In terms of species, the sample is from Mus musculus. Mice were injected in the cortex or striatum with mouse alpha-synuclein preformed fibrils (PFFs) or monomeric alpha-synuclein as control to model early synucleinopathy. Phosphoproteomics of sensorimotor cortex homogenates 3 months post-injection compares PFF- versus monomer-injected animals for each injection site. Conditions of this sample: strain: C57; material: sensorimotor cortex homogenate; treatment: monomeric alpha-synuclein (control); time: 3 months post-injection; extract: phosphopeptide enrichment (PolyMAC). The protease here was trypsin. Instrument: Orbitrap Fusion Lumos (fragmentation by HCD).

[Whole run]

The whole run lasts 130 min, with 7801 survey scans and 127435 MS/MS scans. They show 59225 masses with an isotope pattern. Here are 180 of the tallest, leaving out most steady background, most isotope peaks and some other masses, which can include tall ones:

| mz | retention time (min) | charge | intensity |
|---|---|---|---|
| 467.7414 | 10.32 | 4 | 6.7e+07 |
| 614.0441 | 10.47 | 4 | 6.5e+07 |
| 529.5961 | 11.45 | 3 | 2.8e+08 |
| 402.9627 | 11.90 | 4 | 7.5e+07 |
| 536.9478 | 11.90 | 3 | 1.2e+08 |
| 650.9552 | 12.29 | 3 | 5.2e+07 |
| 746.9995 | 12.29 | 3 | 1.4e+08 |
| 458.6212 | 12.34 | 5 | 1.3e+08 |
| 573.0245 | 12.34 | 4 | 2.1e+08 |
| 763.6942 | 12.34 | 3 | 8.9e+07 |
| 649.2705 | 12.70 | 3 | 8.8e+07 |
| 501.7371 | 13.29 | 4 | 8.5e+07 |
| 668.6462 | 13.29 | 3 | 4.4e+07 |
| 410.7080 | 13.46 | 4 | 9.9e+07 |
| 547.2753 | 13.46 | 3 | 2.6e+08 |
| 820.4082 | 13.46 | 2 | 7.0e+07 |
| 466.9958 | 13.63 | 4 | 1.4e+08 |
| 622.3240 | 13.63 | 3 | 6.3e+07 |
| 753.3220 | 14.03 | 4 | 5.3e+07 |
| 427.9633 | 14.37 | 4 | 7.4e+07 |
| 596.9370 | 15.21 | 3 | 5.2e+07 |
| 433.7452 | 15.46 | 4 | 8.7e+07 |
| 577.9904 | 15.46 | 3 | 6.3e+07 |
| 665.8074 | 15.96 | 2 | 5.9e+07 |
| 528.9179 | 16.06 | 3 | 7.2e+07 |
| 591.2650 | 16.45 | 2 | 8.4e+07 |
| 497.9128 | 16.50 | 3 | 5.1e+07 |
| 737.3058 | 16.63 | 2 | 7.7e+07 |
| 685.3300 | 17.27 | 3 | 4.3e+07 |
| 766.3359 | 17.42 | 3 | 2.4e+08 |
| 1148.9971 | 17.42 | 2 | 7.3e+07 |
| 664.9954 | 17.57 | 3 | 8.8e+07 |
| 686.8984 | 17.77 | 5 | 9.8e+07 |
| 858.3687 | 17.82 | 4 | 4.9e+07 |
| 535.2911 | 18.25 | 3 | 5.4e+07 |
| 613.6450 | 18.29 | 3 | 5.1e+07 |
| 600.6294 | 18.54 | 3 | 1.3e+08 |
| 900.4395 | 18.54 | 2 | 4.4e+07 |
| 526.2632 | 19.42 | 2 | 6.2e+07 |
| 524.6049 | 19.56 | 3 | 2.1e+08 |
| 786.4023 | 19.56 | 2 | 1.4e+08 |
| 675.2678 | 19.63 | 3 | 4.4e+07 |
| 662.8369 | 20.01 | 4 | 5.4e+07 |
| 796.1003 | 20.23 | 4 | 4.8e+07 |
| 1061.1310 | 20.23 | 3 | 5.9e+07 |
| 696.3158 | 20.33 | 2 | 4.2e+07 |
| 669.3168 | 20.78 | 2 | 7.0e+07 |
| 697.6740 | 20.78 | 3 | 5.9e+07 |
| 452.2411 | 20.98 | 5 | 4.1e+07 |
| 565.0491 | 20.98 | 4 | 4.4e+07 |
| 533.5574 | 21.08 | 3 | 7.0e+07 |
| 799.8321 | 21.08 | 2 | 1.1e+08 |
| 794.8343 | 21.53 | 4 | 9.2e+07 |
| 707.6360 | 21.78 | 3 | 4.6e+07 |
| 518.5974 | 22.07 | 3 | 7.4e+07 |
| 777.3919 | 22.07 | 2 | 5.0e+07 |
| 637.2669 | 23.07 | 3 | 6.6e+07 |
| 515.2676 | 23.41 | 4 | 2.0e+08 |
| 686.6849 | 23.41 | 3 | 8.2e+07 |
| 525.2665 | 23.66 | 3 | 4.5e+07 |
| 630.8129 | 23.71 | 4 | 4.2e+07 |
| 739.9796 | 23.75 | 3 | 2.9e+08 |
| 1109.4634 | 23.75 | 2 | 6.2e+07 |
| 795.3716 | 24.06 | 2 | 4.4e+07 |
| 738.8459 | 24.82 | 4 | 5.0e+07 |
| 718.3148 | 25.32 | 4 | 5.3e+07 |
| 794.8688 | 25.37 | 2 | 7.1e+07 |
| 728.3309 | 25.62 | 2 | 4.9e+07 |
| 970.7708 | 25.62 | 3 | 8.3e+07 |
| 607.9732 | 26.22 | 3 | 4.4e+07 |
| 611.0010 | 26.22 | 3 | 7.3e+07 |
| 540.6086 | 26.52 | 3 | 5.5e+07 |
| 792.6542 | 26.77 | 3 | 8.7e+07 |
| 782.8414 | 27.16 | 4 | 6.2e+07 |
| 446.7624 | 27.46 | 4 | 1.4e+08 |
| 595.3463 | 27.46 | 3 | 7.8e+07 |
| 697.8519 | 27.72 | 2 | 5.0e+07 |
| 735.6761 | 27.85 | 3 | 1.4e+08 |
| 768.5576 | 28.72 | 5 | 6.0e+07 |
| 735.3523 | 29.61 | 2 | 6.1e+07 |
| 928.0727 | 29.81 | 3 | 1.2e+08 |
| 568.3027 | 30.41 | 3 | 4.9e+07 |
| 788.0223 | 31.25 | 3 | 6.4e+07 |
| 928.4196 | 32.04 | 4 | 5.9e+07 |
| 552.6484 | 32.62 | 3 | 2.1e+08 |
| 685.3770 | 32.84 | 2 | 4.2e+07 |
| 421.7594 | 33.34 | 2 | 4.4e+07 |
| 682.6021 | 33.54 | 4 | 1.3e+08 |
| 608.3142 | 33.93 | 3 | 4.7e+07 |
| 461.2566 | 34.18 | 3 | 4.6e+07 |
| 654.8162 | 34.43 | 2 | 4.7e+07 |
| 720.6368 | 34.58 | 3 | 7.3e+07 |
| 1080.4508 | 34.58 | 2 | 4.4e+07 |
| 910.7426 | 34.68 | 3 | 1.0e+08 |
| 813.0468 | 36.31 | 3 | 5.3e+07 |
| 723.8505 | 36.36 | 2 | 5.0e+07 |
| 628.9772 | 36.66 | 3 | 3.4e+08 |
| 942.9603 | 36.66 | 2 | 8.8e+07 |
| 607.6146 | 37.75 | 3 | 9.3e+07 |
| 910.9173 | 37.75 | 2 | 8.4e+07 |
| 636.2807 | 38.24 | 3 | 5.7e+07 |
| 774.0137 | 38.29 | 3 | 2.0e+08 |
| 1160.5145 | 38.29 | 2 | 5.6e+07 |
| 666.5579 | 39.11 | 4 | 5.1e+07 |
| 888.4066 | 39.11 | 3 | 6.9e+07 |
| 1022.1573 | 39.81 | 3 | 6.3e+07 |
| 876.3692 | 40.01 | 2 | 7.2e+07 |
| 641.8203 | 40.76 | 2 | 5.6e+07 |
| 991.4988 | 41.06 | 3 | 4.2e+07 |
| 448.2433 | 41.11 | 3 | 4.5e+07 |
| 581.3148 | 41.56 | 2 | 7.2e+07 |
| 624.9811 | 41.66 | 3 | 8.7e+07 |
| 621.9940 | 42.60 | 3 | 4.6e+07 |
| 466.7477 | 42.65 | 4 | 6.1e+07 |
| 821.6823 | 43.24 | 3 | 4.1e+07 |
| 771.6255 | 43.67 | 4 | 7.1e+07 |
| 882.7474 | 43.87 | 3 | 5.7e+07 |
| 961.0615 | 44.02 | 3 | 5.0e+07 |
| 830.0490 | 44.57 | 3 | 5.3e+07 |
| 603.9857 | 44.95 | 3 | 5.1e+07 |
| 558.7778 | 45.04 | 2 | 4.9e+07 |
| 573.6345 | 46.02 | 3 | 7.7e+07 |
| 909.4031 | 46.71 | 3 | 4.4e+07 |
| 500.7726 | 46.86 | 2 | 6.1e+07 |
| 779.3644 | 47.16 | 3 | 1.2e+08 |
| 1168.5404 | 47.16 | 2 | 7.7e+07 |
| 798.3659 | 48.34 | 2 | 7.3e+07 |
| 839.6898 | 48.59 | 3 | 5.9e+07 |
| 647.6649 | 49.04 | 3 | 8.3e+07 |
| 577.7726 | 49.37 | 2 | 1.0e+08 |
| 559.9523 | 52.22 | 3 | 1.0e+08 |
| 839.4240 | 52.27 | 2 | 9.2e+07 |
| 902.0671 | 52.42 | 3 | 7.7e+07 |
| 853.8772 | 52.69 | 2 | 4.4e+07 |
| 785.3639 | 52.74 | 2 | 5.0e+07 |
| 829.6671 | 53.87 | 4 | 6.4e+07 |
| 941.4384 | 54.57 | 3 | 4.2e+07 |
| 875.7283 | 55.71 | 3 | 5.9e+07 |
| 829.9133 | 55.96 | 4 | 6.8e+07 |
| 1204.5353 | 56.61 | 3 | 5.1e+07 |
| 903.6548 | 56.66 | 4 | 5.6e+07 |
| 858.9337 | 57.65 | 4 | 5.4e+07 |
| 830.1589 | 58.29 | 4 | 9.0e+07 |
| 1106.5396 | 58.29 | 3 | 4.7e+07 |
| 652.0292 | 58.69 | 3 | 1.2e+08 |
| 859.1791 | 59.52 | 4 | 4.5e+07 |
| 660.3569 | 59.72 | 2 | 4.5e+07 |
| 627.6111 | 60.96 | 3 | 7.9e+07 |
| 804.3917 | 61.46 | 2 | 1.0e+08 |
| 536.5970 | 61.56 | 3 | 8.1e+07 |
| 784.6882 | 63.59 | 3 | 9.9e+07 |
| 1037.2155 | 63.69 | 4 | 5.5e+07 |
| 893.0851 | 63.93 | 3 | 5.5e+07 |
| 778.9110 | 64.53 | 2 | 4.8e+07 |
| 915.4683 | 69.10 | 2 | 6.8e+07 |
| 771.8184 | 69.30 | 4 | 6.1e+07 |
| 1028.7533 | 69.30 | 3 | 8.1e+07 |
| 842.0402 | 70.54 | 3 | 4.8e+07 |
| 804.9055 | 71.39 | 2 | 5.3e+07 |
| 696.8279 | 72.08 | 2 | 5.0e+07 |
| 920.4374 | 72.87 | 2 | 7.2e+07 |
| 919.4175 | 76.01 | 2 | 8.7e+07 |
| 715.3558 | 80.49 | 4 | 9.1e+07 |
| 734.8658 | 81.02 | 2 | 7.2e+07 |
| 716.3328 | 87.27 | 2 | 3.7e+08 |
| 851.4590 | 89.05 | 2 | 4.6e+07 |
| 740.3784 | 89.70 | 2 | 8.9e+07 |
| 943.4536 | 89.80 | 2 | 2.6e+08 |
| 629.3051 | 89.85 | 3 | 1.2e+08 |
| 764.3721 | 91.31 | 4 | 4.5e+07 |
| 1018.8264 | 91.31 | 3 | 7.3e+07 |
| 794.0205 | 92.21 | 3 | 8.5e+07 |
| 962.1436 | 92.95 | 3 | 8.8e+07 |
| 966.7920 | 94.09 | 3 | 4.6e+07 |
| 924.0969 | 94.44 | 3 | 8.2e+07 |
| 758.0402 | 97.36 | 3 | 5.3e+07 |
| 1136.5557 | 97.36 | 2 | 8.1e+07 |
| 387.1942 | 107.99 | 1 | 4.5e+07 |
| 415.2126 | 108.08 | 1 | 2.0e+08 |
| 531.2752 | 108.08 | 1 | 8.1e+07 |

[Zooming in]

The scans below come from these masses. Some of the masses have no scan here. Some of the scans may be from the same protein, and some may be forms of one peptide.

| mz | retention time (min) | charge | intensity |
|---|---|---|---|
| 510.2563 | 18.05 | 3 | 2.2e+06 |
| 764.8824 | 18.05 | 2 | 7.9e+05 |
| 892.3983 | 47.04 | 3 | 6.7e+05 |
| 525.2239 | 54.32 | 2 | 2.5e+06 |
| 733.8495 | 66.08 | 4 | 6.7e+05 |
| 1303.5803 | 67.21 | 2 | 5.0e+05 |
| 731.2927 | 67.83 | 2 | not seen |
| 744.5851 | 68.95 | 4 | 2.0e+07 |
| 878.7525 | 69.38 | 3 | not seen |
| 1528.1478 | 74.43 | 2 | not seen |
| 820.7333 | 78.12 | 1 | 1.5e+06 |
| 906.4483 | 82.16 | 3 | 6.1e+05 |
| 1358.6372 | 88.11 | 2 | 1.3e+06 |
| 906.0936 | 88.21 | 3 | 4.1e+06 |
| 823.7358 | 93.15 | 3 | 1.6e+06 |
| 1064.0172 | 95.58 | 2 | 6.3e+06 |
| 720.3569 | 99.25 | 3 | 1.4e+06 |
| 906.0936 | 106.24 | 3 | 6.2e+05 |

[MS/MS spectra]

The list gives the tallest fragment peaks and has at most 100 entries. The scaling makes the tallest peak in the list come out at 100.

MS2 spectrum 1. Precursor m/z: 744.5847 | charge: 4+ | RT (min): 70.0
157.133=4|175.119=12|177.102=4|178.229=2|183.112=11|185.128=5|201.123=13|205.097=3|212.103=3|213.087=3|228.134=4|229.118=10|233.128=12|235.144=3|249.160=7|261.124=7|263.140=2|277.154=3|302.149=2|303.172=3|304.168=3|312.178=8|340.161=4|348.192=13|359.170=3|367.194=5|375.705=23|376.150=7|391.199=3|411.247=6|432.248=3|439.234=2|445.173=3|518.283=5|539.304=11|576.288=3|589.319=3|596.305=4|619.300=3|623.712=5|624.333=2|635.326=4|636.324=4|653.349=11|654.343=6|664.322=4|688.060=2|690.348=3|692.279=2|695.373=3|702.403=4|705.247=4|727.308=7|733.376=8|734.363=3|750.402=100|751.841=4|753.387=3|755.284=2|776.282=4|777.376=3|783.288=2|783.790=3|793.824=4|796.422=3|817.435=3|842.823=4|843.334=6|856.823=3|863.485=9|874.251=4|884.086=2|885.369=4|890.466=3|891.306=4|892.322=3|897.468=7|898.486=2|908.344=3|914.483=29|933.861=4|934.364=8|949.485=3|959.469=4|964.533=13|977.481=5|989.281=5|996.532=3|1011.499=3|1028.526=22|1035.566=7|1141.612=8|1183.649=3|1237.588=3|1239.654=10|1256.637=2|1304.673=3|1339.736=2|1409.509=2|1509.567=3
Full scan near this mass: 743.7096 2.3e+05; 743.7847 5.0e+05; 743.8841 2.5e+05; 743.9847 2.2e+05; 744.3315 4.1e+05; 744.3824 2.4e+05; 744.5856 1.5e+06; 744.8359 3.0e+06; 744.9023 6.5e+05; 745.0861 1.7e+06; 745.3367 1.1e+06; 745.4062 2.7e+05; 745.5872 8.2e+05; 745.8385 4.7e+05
Candidate sequences:
#1 LDPYDSSEDDKEY(+79.97)VGFATLPNQVHR | about even
#2 LDPYDS(+79.97)SEDDKEYVGFATLPNQVHR | less likely
#3 LDPYDSS(+79.97)EDDKEYVGFATLPNQVHR | less likely
#4 LDPY(+79.97)DSSEDDKEYVGFATLPNQVHR | less likely
Same sequence; the site is what is uncertain.
Ions assigned (top candidate): y1 (175.119), internal-GF-CO (177.102), a2 (201.123), internal-GF (205.097), internal-PN (212.103), internal-DP (213.087), internal-QV (228.134), b2 (229.118), internal-PY-CO (233.128), internal-PY (261.124), internal-VGF (304.168), y2 (312.178), internal-PNQ (340.161), y6-NH3(2+) (367.194), y6(2+) (375.705), internal-DPY (376.150), y3 (411.247), y7(2+) (432.248), internal-PNQV (439.234), y9(2+) (518.283), y4 (539.304), internal-PNQVH (576.288), y5-NH3 (636.324), y5 (653.349), y6-NH3 (733.376), y6 (750.402), y7 (863.485), y8 (964.533), y9 (1035.566), y11 (1239.654)
Probably mixed in: LAYINPDLALEEK (2+), giving b2 (185.128), b3 (348.192), y5 (589.319), y6 (702.403), y7 (817.435), y8 (914.483), y9 (1028.526), y10 (1141.612), y11 (1304.673)

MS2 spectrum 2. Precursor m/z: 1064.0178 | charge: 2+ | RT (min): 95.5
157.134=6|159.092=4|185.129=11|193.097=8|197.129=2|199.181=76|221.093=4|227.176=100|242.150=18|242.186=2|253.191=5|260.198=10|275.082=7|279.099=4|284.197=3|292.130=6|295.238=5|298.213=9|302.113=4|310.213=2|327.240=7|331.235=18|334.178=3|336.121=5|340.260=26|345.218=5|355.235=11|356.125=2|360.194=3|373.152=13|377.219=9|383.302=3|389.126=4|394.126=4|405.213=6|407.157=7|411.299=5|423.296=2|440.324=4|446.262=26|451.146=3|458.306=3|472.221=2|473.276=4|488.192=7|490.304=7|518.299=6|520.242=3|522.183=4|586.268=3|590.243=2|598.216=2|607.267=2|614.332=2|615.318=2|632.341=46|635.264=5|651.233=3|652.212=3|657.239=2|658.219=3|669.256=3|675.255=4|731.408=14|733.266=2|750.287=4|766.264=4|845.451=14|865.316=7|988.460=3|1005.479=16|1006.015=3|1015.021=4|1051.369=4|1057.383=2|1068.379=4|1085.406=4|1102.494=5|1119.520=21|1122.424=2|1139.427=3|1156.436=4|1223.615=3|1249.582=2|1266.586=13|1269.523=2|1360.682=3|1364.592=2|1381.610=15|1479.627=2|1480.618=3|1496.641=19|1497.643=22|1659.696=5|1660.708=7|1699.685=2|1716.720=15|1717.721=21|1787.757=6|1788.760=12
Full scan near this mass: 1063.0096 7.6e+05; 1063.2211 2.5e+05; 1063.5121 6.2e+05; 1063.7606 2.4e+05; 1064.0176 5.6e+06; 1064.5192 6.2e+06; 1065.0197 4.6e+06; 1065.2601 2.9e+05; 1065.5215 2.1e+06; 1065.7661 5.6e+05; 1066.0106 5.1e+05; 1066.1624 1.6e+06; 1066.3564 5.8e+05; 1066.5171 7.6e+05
Candidate sequences:
#1 LLLAGYDDFNC(+57.02)NVWDALK | almost certain
Ions assigned: internal-LA-CO (157.134), Imm-W (159.092), internal-LA (185.129), internal-GY-CO (193.097), a2 (199.181), internal-GY (221.093), b2 (227.176), internal-LAG (242.150), y2-H2O (242.186), y2 (260.198), internal-NC(+57.02) (275.082), internal-YD (279.099), internal-AGY (292.130), internal-LLA (298.213), internal-WD (302.113), y3 (331.235), internal-GYD (336.121), b3 (340.260), internal-LLAG (355.235), internal-WDA (373.152), a4 (383.302), internal-NC(+57.02)N (389.126), internal-YDD (394.126), internal-LAGY (405.213), internal-AGYD (407.157), b4 (411.299), y4 (446.262), internal-GYDD (451.146), internal-VWDA (472.221), internal-NC(+57.02)NV (488.192), y5-H2O (614.332), y5-NH3 (615.318), y5 (632.341), y6 (731.408), y7 (845.451), y8-NH3 (988.460), y8 (1005.479), y9-NH3 (1102.494), y9 (1119.520), y10-NH3 (1249.582), y10 (1266.586), y11-NH3 (1364.592), y11 (1381.610), y12-NH3 (1479.627), y12-NH3+i (1480.618), y12 (1496.641), y12+i (1497.643), y13 (1659.696), y13+i (1660.708), y14-NH3 (1699.685), y14 (1716.720), y14+i (1717.721), y15 (1787.757), y15+i (1788.760)

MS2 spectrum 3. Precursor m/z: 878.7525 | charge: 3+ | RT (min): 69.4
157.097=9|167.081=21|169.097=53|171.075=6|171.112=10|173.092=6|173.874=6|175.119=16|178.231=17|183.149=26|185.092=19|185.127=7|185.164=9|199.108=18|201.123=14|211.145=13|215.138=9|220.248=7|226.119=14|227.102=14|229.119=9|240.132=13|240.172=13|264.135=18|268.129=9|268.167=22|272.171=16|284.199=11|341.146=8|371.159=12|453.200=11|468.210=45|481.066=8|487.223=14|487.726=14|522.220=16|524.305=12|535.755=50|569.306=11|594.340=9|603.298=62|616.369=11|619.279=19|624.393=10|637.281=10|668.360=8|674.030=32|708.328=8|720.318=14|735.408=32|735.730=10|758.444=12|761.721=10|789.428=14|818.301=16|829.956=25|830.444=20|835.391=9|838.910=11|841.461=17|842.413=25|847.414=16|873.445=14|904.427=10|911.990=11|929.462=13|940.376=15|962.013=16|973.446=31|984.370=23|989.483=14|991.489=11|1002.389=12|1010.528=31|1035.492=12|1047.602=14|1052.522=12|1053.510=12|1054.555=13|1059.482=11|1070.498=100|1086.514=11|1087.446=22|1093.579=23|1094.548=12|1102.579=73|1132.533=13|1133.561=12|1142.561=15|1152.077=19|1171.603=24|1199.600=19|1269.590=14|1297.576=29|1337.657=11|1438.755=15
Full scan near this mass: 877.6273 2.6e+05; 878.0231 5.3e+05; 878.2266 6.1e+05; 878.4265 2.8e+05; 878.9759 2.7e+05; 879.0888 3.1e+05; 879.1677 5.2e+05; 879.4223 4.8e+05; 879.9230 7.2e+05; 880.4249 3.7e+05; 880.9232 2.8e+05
Candidate sequences:
#1 LTRES(+79.97)GTDFPIPAVPPGTDPETEK | about even
#2 LTRESGT(+79.97)DFPIPAVPPGTDPETEK | less likely
#3 LT(+79.97)RESGTDFPIPAVPPGTDPETEK | less likely
Same sequence; the site is what is uncertain.
Ions assigned (top candidate): b2 (215.138), internal-PAV (268.167), internal-PGTD (371.159), internal-PPGTD (468.210), y9(2+) (487.223), y9(2+)+i (487.726), y10(2+) (535.755), b5-H3PO4 (569.306), y5 (603.298), b8 (940.376), y9 (973.446), y10 (1070.498), b10-H3PO4 (1086.514), b9 (1087.446), b11-H3PO4 (1199.600), a11 (1269.590), b11 (1297.576), y13 (1337.657)

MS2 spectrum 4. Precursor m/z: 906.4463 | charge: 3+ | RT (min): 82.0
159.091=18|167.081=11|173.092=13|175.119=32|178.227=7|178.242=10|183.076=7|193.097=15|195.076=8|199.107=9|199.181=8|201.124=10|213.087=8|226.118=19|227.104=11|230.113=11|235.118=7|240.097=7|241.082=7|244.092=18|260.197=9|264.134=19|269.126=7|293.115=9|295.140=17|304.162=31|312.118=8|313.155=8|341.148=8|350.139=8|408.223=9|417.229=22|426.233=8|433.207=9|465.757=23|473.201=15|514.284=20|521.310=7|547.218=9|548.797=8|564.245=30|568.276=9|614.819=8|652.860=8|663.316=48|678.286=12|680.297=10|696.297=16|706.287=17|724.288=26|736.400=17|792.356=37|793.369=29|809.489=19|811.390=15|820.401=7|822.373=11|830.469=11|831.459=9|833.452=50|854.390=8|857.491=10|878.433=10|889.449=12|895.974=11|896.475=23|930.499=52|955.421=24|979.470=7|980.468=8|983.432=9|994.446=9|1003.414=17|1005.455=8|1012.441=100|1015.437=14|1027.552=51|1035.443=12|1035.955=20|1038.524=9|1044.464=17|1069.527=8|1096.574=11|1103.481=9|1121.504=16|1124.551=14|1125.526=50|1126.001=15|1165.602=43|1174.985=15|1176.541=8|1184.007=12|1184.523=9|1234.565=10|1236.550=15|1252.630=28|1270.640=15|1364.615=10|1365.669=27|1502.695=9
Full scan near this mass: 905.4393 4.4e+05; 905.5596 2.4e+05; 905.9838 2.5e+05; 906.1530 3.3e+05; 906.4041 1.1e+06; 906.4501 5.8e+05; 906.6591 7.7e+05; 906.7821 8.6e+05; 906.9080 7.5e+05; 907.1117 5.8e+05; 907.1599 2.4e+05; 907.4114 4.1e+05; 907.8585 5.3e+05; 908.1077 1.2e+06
Candidate sequences:
#1 DQTGALGPAPGASILSSS(+79.97)PPPPSTLYR | more likely than not
Ions assigned: y1 (175.119), internal-GPA (226.118), internal-TGA (230.113), b2 (244.092), y7-H2O(2+) (408.223), y7(2+) (417.229), internal-PGASI (426.233), y8(2+) (465.757), b5 (473.201), y9(2+) (514.284), y10-H3PO4(2+) (548.797), b6-H2O (568.276), y6 (736.400), b9-H2O (793.369), b9 (811.390), y7 (833.452), y8 (930.499), y19-H2O(2+) (980.468), y9 (1027.552), y10-H3PO4 (1096.574), y10-H2O (1176.541), y12-H3PO4 (1270.640)

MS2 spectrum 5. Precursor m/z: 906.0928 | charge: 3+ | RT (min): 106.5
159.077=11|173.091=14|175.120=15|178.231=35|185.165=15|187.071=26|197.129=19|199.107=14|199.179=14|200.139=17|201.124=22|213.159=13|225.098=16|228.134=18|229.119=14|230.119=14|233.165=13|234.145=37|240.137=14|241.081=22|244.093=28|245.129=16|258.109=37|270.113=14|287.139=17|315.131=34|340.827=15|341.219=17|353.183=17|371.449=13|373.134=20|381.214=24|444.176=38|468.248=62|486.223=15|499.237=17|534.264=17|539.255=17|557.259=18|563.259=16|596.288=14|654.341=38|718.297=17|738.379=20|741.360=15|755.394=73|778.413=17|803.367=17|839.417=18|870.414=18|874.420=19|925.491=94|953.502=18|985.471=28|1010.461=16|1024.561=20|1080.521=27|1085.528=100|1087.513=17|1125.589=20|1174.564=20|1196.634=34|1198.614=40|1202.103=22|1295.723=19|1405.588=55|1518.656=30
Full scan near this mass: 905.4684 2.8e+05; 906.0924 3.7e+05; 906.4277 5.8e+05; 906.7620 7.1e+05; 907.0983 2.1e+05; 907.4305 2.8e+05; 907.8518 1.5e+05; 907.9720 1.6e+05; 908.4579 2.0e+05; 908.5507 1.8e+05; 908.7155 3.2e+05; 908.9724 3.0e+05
Candidate sequences:
#1 ADQELMTYSHDNIIC(+57.02)GITSVSFSK | almost certain
Ions assigned: a2 (159.077), b2 (187.071), internal-NI-CO (200.139), internal-SH (225.098), internal-NI (228.134), y2 (234.145), internal-DQ (244.093), internal-QE (258.109), a3 (287.139), b3 (315.131), internal-NII (341.219), internal-DQE (373.134), y3 (381.214), b4 (444.176), y4 (468.248), internal-DQEL (486.223), y10-H2O(2+) (534.264), b5-H2O (539.255), b5 (557.259), y6 (654.341), y7-NH3 (738.379), y7 (755.394), y15(2+) (839.417), y16-NH3(2+) (874.420), y9 (925.491), y19(2+) (1080.521), y10 (1085.528), y11 (1198.614), b12 (1405.588), b13 (1518.656)

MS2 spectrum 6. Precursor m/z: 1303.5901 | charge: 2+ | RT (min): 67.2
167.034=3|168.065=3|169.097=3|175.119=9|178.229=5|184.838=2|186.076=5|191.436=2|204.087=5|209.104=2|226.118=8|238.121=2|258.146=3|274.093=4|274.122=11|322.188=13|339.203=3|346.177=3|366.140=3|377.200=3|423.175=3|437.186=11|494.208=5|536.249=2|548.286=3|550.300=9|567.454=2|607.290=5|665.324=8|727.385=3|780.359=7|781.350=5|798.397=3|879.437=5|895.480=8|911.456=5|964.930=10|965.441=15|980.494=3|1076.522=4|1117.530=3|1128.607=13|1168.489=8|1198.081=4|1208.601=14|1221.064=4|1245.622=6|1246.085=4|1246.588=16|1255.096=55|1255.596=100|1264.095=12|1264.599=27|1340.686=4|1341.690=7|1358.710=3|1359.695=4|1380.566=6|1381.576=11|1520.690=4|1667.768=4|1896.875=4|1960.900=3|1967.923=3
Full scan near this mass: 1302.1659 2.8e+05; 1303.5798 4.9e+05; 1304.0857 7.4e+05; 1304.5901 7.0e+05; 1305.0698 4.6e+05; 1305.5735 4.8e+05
Candidate sequences:
#1 PQILEPRPQS(+79.97)PDLC(+57.02)DDDVEFR | almost certain
Ions assigned: y1 (175.119), b2 (226.118), y2 (322.188), b3 (339.203), y4 (550.300), y5 (665.324), b13-H3PO4(2+) (727.385), y6 (780.359), b10-H3PO4 (1128.607), y9 (1168.489), b12-H3PO4 (1340.686), y11 (1380.566)

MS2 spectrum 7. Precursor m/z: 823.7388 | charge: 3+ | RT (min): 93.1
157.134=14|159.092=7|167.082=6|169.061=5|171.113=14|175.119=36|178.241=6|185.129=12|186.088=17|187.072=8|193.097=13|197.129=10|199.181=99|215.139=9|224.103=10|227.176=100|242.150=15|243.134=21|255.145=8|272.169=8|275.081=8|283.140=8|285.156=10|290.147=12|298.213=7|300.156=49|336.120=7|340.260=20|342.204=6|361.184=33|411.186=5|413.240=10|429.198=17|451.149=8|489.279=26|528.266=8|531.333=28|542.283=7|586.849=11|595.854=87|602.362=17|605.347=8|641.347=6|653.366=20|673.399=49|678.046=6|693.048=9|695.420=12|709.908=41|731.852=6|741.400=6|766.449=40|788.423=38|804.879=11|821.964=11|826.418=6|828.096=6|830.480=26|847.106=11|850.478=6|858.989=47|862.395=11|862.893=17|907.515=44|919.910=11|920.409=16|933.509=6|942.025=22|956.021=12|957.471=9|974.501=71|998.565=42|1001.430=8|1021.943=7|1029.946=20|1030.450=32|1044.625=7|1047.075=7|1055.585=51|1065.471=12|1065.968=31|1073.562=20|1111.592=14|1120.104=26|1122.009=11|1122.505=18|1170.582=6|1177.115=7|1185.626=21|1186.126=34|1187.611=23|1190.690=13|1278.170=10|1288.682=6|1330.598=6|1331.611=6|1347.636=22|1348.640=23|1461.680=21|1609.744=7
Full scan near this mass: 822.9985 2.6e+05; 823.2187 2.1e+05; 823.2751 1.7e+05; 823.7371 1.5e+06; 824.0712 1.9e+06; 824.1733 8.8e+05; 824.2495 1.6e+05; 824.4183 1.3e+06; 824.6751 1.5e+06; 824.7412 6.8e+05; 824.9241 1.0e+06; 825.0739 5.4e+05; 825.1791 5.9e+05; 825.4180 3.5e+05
Relative to scan 2, this peptide measures about 342.17 Da heavier. Recurring here: that scan's b2 and b3. Moved by the same mass: scan 2's y2 to 602.362 (y5 here), y3 to 673.399 (y6 here), y4 to 788.423 (y7 here), y5 to 974.501 (y8 here), y6 to 1073.562 (y9 here).
Candidate sequences:
#1 LLLAGYDDFNC(+57.02)NVWDALKADR | almost certain
Ions assigned: Imm-W (159.092), y1 (175.119), a2 (199.181), b2 (227.176), internal-LAG (242.150), y2 (290.147), internal-LLA (298.213), internal-DAL (300.156), internal-GYD (336.120), b3 (340.260), y3 (361.184), y4 (489.279), y5 (602.362), y6 (673.399), y7 (788.423), y13(2+) (804.879), y14(2+) (862.395), y14(2+)+i (862.893), y15(2+) (919.910), y15(2+)+i (920.409), y8-NH3 (957.471), y8 (974.501), y16(2+) (1001.430), y17(2+) (1029.946), y17(2+)+i (1030.450), y18(2+) (1065.471), y9 (1073.562), y19(2+) (1122.009), y19(2+)+i (1122.505), y10-NH3 (1170.582), y10 (1187.611), y11-NH3 (1330.598), y11-NH3+i (1331.611), y11 (1347.636), y11+i (1348.640), y12 (1461.680)

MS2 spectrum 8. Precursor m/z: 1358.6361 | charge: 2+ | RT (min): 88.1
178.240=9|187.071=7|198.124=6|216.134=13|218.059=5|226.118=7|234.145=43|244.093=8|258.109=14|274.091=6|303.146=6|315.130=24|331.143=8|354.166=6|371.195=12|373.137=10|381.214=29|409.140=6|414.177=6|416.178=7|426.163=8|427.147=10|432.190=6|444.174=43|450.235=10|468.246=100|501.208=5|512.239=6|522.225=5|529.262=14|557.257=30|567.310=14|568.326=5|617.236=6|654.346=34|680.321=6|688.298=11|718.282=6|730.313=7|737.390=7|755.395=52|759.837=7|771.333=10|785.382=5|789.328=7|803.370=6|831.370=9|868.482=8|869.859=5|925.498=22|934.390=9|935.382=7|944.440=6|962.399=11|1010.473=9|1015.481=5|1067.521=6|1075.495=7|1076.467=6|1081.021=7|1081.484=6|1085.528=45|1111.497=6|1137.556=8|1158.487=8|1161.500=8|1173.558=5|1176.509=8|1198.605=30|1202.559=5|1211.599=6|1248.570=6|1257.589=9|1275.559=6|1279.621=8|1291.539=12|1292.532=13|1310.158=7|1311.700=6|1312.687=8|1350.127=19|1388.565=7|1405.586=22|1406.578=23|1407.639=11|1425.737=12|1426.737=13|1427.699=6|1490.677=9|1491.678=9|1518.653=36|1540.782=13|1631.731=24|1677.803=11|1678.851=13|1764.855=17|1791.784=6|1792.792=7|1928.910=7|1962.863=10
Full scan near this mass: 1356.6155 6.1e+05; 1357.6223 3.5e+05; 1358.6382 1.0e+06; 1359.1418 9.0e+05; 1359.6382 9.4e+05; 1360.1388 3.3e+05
Same neutral mass as scan 5, in a different charge state, but 18 min earlier. The peaks in common include that scan's y2, y3, y4, y6, y7, y9, y10 and y11.
Candidate sequences:
#1 ADQELMTYSHDNIIC(+57.02)GITSVSFSK | almost certain
Ions assigned: b2 (187.071), y2-H2O (216.134), internal-C(+57.02)G (218.059), y2 (234.145), internal-DQ (244.093), internal-QE (258.109), b3 (315.130), internal-IC(+57.02)G (331.143), internal-QEL (371.195), internal-DQE (373.137), y3 (381.214), a4 (416.178), b4-H2O (426.163), b4-NH3 (427.147), internal-C(+57.02)GIT (432.190), b4 (444.174), y4-H2O (450.235), y4 (468.246), a5 (529.262), b5 (557.257), y5 (567.310), y6 (654.346), b6 (688.298), y7-H2O (737.390), y7 (755.395), b13(2+) (759.837), b7-H2O (771.333), y8 (868.482), y9 (925.498), b8-H2O (934.390), b8-NH3 (935.382), y10-H2O (1067.521), b19(2+) (1075.495), y10 (1085.528), b10-H2O (1158.487), b10 (1176.509), y11 (1198.605), b11 (1291.539), b11+i (1292.532), y12 (1311.700), prec-NH3(2+) (1350.127), b12-NH3 (1388.565), b12 (1405.586), b12+i (1406.578), y13 (1425.737), y13+i (1426.737), b13 (1518.653), y14 (1540.782), b14 (1631.731), y15 (1677.803), y16 (1764.855), b15 (1791.784), b15+i (1792.792)

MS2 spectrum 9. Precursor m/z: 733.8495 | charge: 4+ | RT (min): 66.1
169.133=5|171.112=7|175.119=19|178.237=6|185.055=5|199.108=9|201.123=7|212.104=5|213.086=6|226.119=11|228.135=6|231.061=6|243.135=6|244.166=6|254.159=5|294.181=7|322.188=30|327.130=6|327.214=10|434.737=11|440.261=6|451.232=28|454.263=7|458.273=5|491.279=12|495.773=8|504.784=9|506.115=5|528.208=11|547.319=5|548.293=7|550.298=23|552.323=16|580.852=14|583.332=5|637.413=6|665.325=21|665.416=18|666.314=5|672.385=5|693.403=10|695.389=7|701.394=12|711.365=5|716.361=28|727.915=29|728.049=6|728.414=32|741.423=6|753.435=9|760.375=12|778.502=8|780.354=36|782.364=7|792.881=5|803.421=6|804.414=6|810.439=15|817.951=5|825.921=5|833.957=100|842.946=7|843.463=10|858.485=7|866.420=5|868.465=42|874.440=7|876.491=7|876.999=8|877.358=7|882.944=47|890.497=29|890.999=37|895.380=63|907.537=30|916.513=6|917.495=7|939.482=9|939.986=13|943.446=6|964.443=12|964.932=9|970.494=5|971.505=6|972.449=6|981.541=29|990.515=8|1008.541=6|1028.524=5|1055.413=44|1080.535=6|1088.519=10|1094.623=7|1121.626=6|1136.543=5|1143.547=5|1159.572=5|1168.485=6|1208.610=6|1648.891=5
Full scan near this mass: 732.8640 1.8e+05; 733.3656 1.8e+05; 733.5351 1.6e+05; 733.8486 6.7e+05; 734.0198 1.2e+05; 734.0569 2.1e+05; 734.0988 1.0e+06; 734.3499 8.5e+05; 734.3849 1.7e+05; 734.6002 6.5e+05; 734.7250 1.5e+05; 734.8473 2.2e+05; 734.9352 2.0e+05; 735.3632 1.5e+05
Against scan 6, this peptide measures about 326.20 Da heavier. Recurring here: that scan's y1, y2, y4, y5, y6 and y9. Moved by the same mass: that scan's b2 to 552.323 (b5 here), b3 to 665.416 (b6 here).
Candidate sequences:
#1 VARPQILEPRPQS(+79.97)PDLC(+57.02)DDDVEFR | almost certain
Ions assigned: b2 (171.112), y1 (175.119), internal-PD (213.086), y3(2+) (226.119), internal-DD (231.061), internal-LE (243.135), internal-RP (254.159), y2 (322.188), b3 (327.214), y3 (451.232), y8(2+) (528.208), y4 (550.298), b5 (552.323), b10(2+) (580.852), a6 (637.413), y5 (665.325), b6 (665.416), b12(2+) (693.403), b13-H3PO4(2+) (727.915), b13-H3PO4(2+)+i (728.414), b7 (778.502), y6 (780.354), b15-H3PO4(2+) (833.957), b15-NH3(2+) (874.440), y7-H2O (877.358), b15(2+) (882.944), b8-NH3 (890.497), y7 (895.380), b8 (907.537), b16(2+) (939.482), b16(2+)+i (939.986), y16-H3PO4(2+) (964.443), y8 (1055.413), y9 (1168.485)

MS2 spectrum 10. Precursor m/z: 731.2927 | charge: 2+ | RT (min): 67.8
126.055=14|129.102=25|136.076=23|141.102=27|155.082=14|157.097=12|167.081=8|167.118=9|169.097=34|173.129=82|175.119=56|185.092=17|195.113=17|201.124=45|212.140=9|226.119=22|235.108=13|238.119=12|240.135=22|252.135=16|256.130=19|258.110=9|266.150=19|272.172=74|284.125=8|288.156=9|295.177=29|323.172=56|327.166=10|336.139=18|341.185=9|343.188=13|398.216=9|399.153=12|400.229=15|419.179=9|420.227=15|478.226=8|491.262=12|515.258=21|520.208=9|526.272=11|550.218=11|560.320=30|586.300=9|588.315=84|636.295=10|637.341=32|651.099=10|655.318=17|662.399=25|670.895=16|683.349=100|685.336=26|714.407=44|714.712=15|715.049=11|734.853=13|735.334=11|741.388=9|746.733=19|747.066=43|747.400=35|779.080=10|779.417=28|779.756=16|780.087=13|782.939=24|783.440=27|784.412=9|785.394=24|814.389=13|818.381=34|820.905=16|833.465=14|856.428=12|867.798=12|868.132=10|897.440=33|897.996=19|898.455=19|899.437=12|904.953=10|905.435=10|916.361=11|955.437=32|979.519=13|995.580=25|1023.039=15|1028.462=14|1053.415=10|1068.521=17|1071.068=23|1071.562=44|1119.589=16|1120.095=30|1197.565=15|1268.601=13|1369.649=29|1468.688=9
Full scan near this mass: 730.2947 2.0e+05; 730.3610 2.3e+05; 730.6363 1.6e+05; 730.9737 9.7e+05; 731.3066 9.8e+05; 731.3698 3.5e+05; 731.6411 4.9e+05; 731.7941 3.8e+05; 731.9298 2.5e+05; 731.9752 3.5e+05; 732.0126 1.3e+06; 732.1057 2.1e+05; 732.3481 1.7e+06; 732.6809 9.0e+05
Candidate sequences:
#1 MGFMT(+79.97)MPAPQDR | highly likely
Ions assigned: y1 (175.119), b3 (336.139), y4 (515.258), b5-H3PO4 (550.218), y5 (586.300), y6 (683.349), y7 (814.389), y9-H3PO4 (1028.462)

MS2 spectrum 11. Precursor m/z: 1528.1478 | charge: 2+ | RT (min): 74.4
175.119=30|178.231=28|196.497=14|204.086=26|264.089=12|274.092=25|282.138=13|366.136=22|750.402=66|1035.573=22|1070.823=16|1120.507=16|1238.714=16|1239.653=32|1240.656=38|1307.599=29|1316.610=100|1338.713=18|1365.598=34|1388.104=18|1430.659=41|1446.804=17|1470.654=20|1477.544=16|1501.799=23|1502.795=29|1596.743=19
Candidate sequences:
#1 LDPYDS(+79.97)S(+79.97)EDDKEYVGFATLPNQVHR | about even
#2 LDPY(+79.97)DS(+79.97)SEDDKEYVGFATLPNQVHR | less likely
#3 LDPY(+79.97)DSS(+79.97)EDDKEYVGFATLPNQVHR | less likely
Same sequence; the site is what is uncertain.
Ions assigned (top candidate): y1 (175.119), y6 (750.402), y9 (1035.573), y11 (1239.653), y11+i (1240.656), y12 (1338.713), y13 (1501.799), y13+i (1502.795)

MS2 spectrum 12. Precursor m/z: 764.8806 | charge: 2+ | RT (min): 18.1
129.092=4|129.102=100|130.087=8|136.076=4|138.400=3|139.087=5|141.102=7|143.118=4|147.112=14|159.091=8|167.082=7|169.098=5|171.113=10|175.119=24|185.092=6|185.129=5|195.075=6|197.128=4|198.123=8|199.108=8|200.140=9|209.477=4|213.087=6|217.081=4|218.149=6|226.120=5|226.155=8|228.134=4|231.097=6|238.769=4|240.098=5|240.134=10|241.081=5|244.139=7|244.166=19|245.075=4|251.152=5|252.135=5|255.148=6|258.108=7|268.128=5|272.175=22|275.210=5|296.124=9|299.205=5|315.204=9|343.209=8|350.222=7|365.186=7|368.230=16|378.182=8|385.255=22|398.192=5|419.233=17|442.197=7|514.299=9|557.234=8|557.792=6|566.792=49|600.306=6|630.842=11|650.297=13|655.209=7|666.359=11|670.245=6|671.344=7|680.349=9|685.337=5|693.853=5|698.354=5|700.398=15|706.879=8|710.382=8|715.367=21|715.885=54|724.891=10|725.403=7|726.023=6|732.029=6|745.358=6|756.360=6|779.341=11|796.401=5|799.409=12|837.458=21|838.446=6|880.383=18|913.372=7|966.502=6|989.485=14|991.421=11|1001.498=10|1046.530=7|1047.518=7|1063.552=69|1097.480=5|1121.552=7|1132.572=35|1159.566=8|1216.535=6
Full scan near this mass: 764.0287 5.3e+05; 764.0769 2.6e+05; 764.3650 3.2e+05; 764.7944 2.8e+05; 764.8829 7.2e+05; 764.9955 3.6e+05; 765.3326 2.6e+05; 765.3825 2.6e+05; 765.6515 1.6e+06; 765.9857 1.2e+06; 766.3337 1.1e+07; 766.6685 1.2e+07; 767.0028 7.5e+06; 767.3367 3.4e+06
Candidate sequences:
#1 VAKS(+79.97)PEHSVEPIR | almost certain
Ions assigned: a2 (143.118), b2 (171.113), y1 (175.119), b3 (299.205), b4-H3PO4 (368.230), y3 (385.255), y7(2+) (419.233), y4 (514.299), y10-H3PO4(2+) (566.792), y11-H3PO4(2+) (630.842), y12-H3PO4(2+) (666.359), y6 (700.398), prec-H3PO4(2+) (715.885), prec-NH3(2+) (756.360), y7 (837.458), y8 (966.502), b10-H3PO4 (1046.530), y9 (1063.552), y10-H3PO4 (1132.572)

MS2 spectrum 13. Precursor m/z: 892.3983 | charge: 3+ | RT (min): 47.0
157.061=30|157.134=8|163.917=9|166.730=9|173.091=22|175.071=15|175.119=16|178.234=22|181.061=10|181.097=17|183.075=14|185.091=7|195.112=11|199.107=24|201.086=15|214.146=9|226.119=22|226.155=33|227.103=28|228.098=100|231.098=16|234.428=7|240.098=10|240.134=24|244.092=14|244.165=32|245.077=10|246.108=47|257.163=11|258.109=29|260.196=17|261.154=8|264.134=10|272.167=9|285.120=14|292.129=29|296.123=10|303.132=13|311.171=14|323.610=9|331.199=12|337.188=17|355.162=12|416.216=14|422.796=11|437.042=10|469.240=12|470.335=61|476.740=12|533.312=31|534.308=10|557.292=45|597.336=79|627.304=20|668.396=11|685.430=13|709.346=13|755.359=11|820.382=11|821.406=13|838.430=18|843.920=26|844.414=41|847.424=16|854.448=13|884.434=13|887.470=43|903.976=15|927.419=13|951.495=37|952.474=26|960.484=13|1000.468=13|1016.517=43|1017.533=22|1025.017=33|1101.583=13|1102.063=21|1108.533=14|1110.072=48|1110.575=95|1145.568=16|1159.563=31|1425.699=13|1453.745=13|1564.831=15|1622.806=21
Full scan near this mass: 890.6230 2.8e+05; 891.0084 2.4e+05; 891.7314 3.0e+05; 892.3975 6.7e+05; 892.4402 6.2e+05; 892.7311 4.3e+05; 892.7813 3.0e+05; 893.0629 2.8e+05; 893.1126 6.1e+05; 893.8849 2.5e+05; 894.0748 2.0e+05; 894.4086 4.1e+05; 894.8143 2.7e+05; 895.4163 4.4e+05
Candidate sequences:
#1 YQKLPS(+79.97)DEDESGTEESDNTPLLK | about even
#2 YQKLPSDEDES(+79.97)GTEESDNTPLLK | less likely
Same sequence; the site is what is uncertain.
Ions assigned (top candidate): y2 (260.196), a2 (264.134), b2 (292.129), y4 (470.335), b4 (533.312), y6-NH3 (668.396), y6 (685.430), y8 (887.470), y9 (1016.517), y10 (1145.568)

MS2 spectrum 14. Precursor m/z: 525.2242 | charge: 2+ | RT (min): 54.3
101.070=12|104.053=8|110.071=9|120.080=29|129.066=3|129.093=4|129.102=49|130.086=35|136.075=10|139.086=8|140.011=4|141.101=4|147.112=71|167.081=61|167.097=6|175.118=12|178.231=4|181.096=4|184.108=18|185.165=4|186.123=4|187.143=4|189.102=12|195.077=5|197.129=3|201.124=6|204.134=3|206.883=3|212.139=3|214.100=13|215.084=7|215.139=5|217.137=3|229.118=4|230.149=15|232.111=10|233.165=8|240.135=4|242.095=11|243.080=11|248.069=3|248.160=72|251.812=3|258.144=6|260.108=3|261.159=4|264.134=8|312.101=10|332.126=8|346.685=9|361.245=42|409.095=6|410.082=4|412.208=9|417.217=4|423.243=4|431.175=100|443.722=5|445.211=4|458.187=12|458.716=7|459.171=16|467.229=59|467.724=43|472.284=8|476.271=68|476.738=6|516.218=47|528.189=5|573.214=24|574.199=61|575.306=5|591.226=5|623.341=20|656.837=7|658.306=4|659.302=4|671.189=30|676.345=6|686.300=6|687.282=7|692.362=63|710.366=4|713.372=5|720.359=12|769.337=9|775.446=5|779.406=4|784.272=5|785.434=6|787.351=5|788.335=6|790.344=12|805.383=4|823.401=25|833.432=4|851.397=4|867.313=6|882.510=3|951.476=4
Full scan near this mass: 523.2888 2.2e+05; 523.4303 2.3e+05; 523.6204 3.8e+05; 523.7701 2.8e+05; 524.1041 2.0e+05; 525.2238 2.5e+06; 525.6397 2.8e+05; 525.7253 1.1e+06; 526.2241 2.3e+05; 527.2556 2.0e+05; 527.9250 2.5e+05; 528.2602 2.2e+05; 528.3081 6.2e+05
Candidate sequences:
#1 QMS(+79.97)FDLTK | almost certain
Ions assigned: a1 (101.070), Imm-M (104.053), Imm-F (120.080), y1-H2O (129.102), y1-NH3 (130.086), y1 (147.112), internal-LT-CO (187.143), internal-LT-H2O (197.129), internal-DL-CO (201.124), internal-LT (215.139), internal-DL (229.118), y2-H2O (230.149), a2 (232.111), b2-H2O (242.095), b2-NH3 (243.080), y2 (248.160), b2 (260.108), y6-H3PO4(2+) (346.685), y3 (361.245), b3-H2O (409.095), b3-NH3 (410.082), y7-H3PO4(2+) (412.208), y4 (476.271), prec-H2O(2+) (516.218), b5-H3PO4 (591.226), y5 (623.341), b5-H2O (671.189), y6-H3PO4 (692.362), b6-H2O (784.272), y6 (790.344), y7-H3PO4 (823.401)

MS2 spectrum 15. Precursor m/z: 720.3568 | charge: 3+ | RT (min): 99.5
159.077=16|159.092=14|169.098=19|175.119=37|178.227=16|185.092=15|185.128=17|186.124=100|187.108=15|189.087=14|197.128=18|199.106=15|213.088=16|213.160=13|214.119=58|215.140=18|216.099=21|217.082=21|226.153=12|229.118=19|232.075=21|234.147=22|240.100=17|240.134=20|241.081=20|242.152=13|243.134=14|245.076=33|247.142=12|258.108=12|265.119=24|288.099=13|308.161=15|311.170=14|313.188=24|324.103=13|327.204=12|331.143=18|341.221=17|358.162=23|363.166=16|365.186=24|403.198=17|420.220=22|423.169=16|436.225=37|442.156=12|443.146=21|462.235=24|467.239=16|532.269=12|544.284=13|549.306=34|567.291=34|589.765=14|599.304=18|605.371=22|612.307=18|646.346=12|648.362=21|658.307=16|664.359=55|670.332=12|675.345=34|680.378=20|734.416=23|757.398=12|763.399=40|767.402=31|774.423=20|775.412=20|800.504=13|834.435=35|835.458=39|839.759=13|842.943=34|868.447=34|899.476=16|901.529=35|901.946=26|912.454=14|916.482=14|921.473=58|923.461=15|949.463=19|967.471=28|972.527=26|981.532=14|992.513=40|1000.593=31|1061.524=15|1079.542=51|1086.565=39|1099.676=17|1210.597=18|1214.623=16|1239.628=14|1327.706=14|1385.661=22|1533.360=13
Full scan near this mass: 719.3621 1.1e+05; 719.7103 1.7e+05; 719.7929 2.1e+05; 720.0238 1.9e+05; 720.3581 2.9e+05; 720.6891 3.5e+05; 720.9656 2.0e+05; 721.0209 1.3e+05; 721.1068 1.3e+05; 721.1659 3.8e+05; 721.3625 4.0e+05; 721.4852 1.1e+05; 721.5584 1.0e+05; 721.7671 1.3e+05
Candidate sequences:
#1 SRTPTS(+79.97)PLEELTSLFTSGR | less likely
#2 S(+79.97)RTPTSPLEELTSLFTSGR | less likely
#3 SRT(+79.97)PTSPLEELTSLFTSGR | less likely
#4 SRTPT(+79.97)SPLEELTSLFTSGR | less likely
Same sequence; the site is what is uncertain.
Ions assigned (top candidate): y1 (175.119), y4-NH3 (403.198), y4 (420.220), y5 (567.291), b10(2+) (589.765), b6-H3PO4 (612.307), y6 (680.378), y7 (767.402), y8 (868.447), y17-H2O(2+) (949.463), y9 (981.532), y11 (1239.628)
Probably mixed in: NVVSQFVSSMSASADVLAMSK (3+), giving b2 (214.119), y2 (234.147), b3 (313.188), y3 (365.186), y4 (436.225), y5 (549.306), b6 (675.345), y7 (763.399), y8 (834.435), y9 (921.473), y10 (992.513), y11 (1079.542)

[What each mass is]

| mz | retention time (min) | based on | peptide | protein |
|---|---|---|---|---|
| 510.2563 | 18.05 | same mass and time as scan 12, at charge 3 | VAKS(+79.97)PEHSVEPIR | Kidins220 |
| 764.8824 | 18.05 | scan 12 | VAKS(+79.97)PEHSVEPIR | Kidins220 |
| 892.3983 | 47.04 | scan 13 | YQKLPS(+79.97)DEDESGTEESDNTPLLK (site uncertain) | Kidins220 |
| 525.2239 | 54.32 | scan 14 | QMS(+79.97)FDLTK | Kidins220 |
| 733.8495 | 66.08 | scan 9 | VARPQILEPRPQS(+79.97)PDLC(+57.02)DDDVEFR | Septin4 |
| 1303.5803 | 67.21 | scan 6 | PQILEPRPQS(+79.97)PDLC(+57.02)DDDVEFR | Septin4 |
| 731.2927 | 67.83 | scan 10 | MGFMT(+79.97)MPAPQDR | Nyap2 |
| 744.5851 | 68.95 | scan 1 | LDPYDSSEDDKEY(+79.97)VGFATLPNQVHR (site uncertain) | Septin4 |
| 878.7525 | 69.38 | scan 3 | LTRES(+79.97)GTDFPIPAVPPGTDPETEK (site uncertain) | Septin4 |
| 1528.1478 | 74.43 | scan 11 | LDPYDS(+79.97)S(+79.97)EDDKEYVGFATLPNQVHR (site uncertain) | Septin4 |
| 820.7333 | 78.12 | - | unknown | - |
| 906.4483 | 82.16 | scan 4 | DQTGALGPAPGASILSSS(+79.97)PPPPSTLYR (uncertain) | Nyap2, if the peptide is right |
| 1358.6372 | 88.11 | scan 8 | ADQELMTYSHDNIIC(+57.02)GITSVSFSK | Gnb1 |
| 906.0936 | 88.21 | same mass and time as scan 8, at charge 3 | ADQELMTYSHDNIIC(+57.02)GITSVSFSK | Gnb1 |
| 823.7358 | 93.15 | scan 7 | LLLAGYDDFNC(+57.02)NVWDALKADR | Gnb1 |
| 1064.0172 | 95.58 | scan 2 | LLLAGYDDFNC(+57.02)NVWDALK | Gnb1 |
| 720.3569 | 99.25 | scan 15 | SRTPTS(+79.97)PLEELTSLFTSGR (site uncertain) | Nyap2 |
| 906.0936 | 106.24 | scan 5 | ADQELMTYSHDNIIC(+57.02)GITSVSFSK | Gnb1 |

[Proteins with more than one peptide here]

- Scans 1, 3, 6, 9 and 11: 4 peptides of Septin-4 (Septin4, P28661). These scans cover residues 56-79, 112-136 and 428-451 of its 478 residues.
- Scans 2, 5, 7 and 8: 3 peptides of Guanine nucleotide-binding protein G(I)/G(S)/G(T) subunit beta-1 (Gnb1, P62874). These scans cover residues 257-280 and 284-304 of its 340 residues.
- Scans 10 and 15: 2 peptides of Neuronal tyrosine-phosphorylated phosphoinositide-3-kinase adapter 2 (Nyap2, Q8BM65). These scans cover residues 94-105 and 533-551 of its 682 residues. Scan 4 may belong here too.
- Scans 12, 13 and 14: 3 peptides of Kinase D-interacting substrate of 220 kDa (Kidins220, E9Q9B7). These scans cover residues 916-923, 1539-1561 and 1575-1587 of its 1793 residues.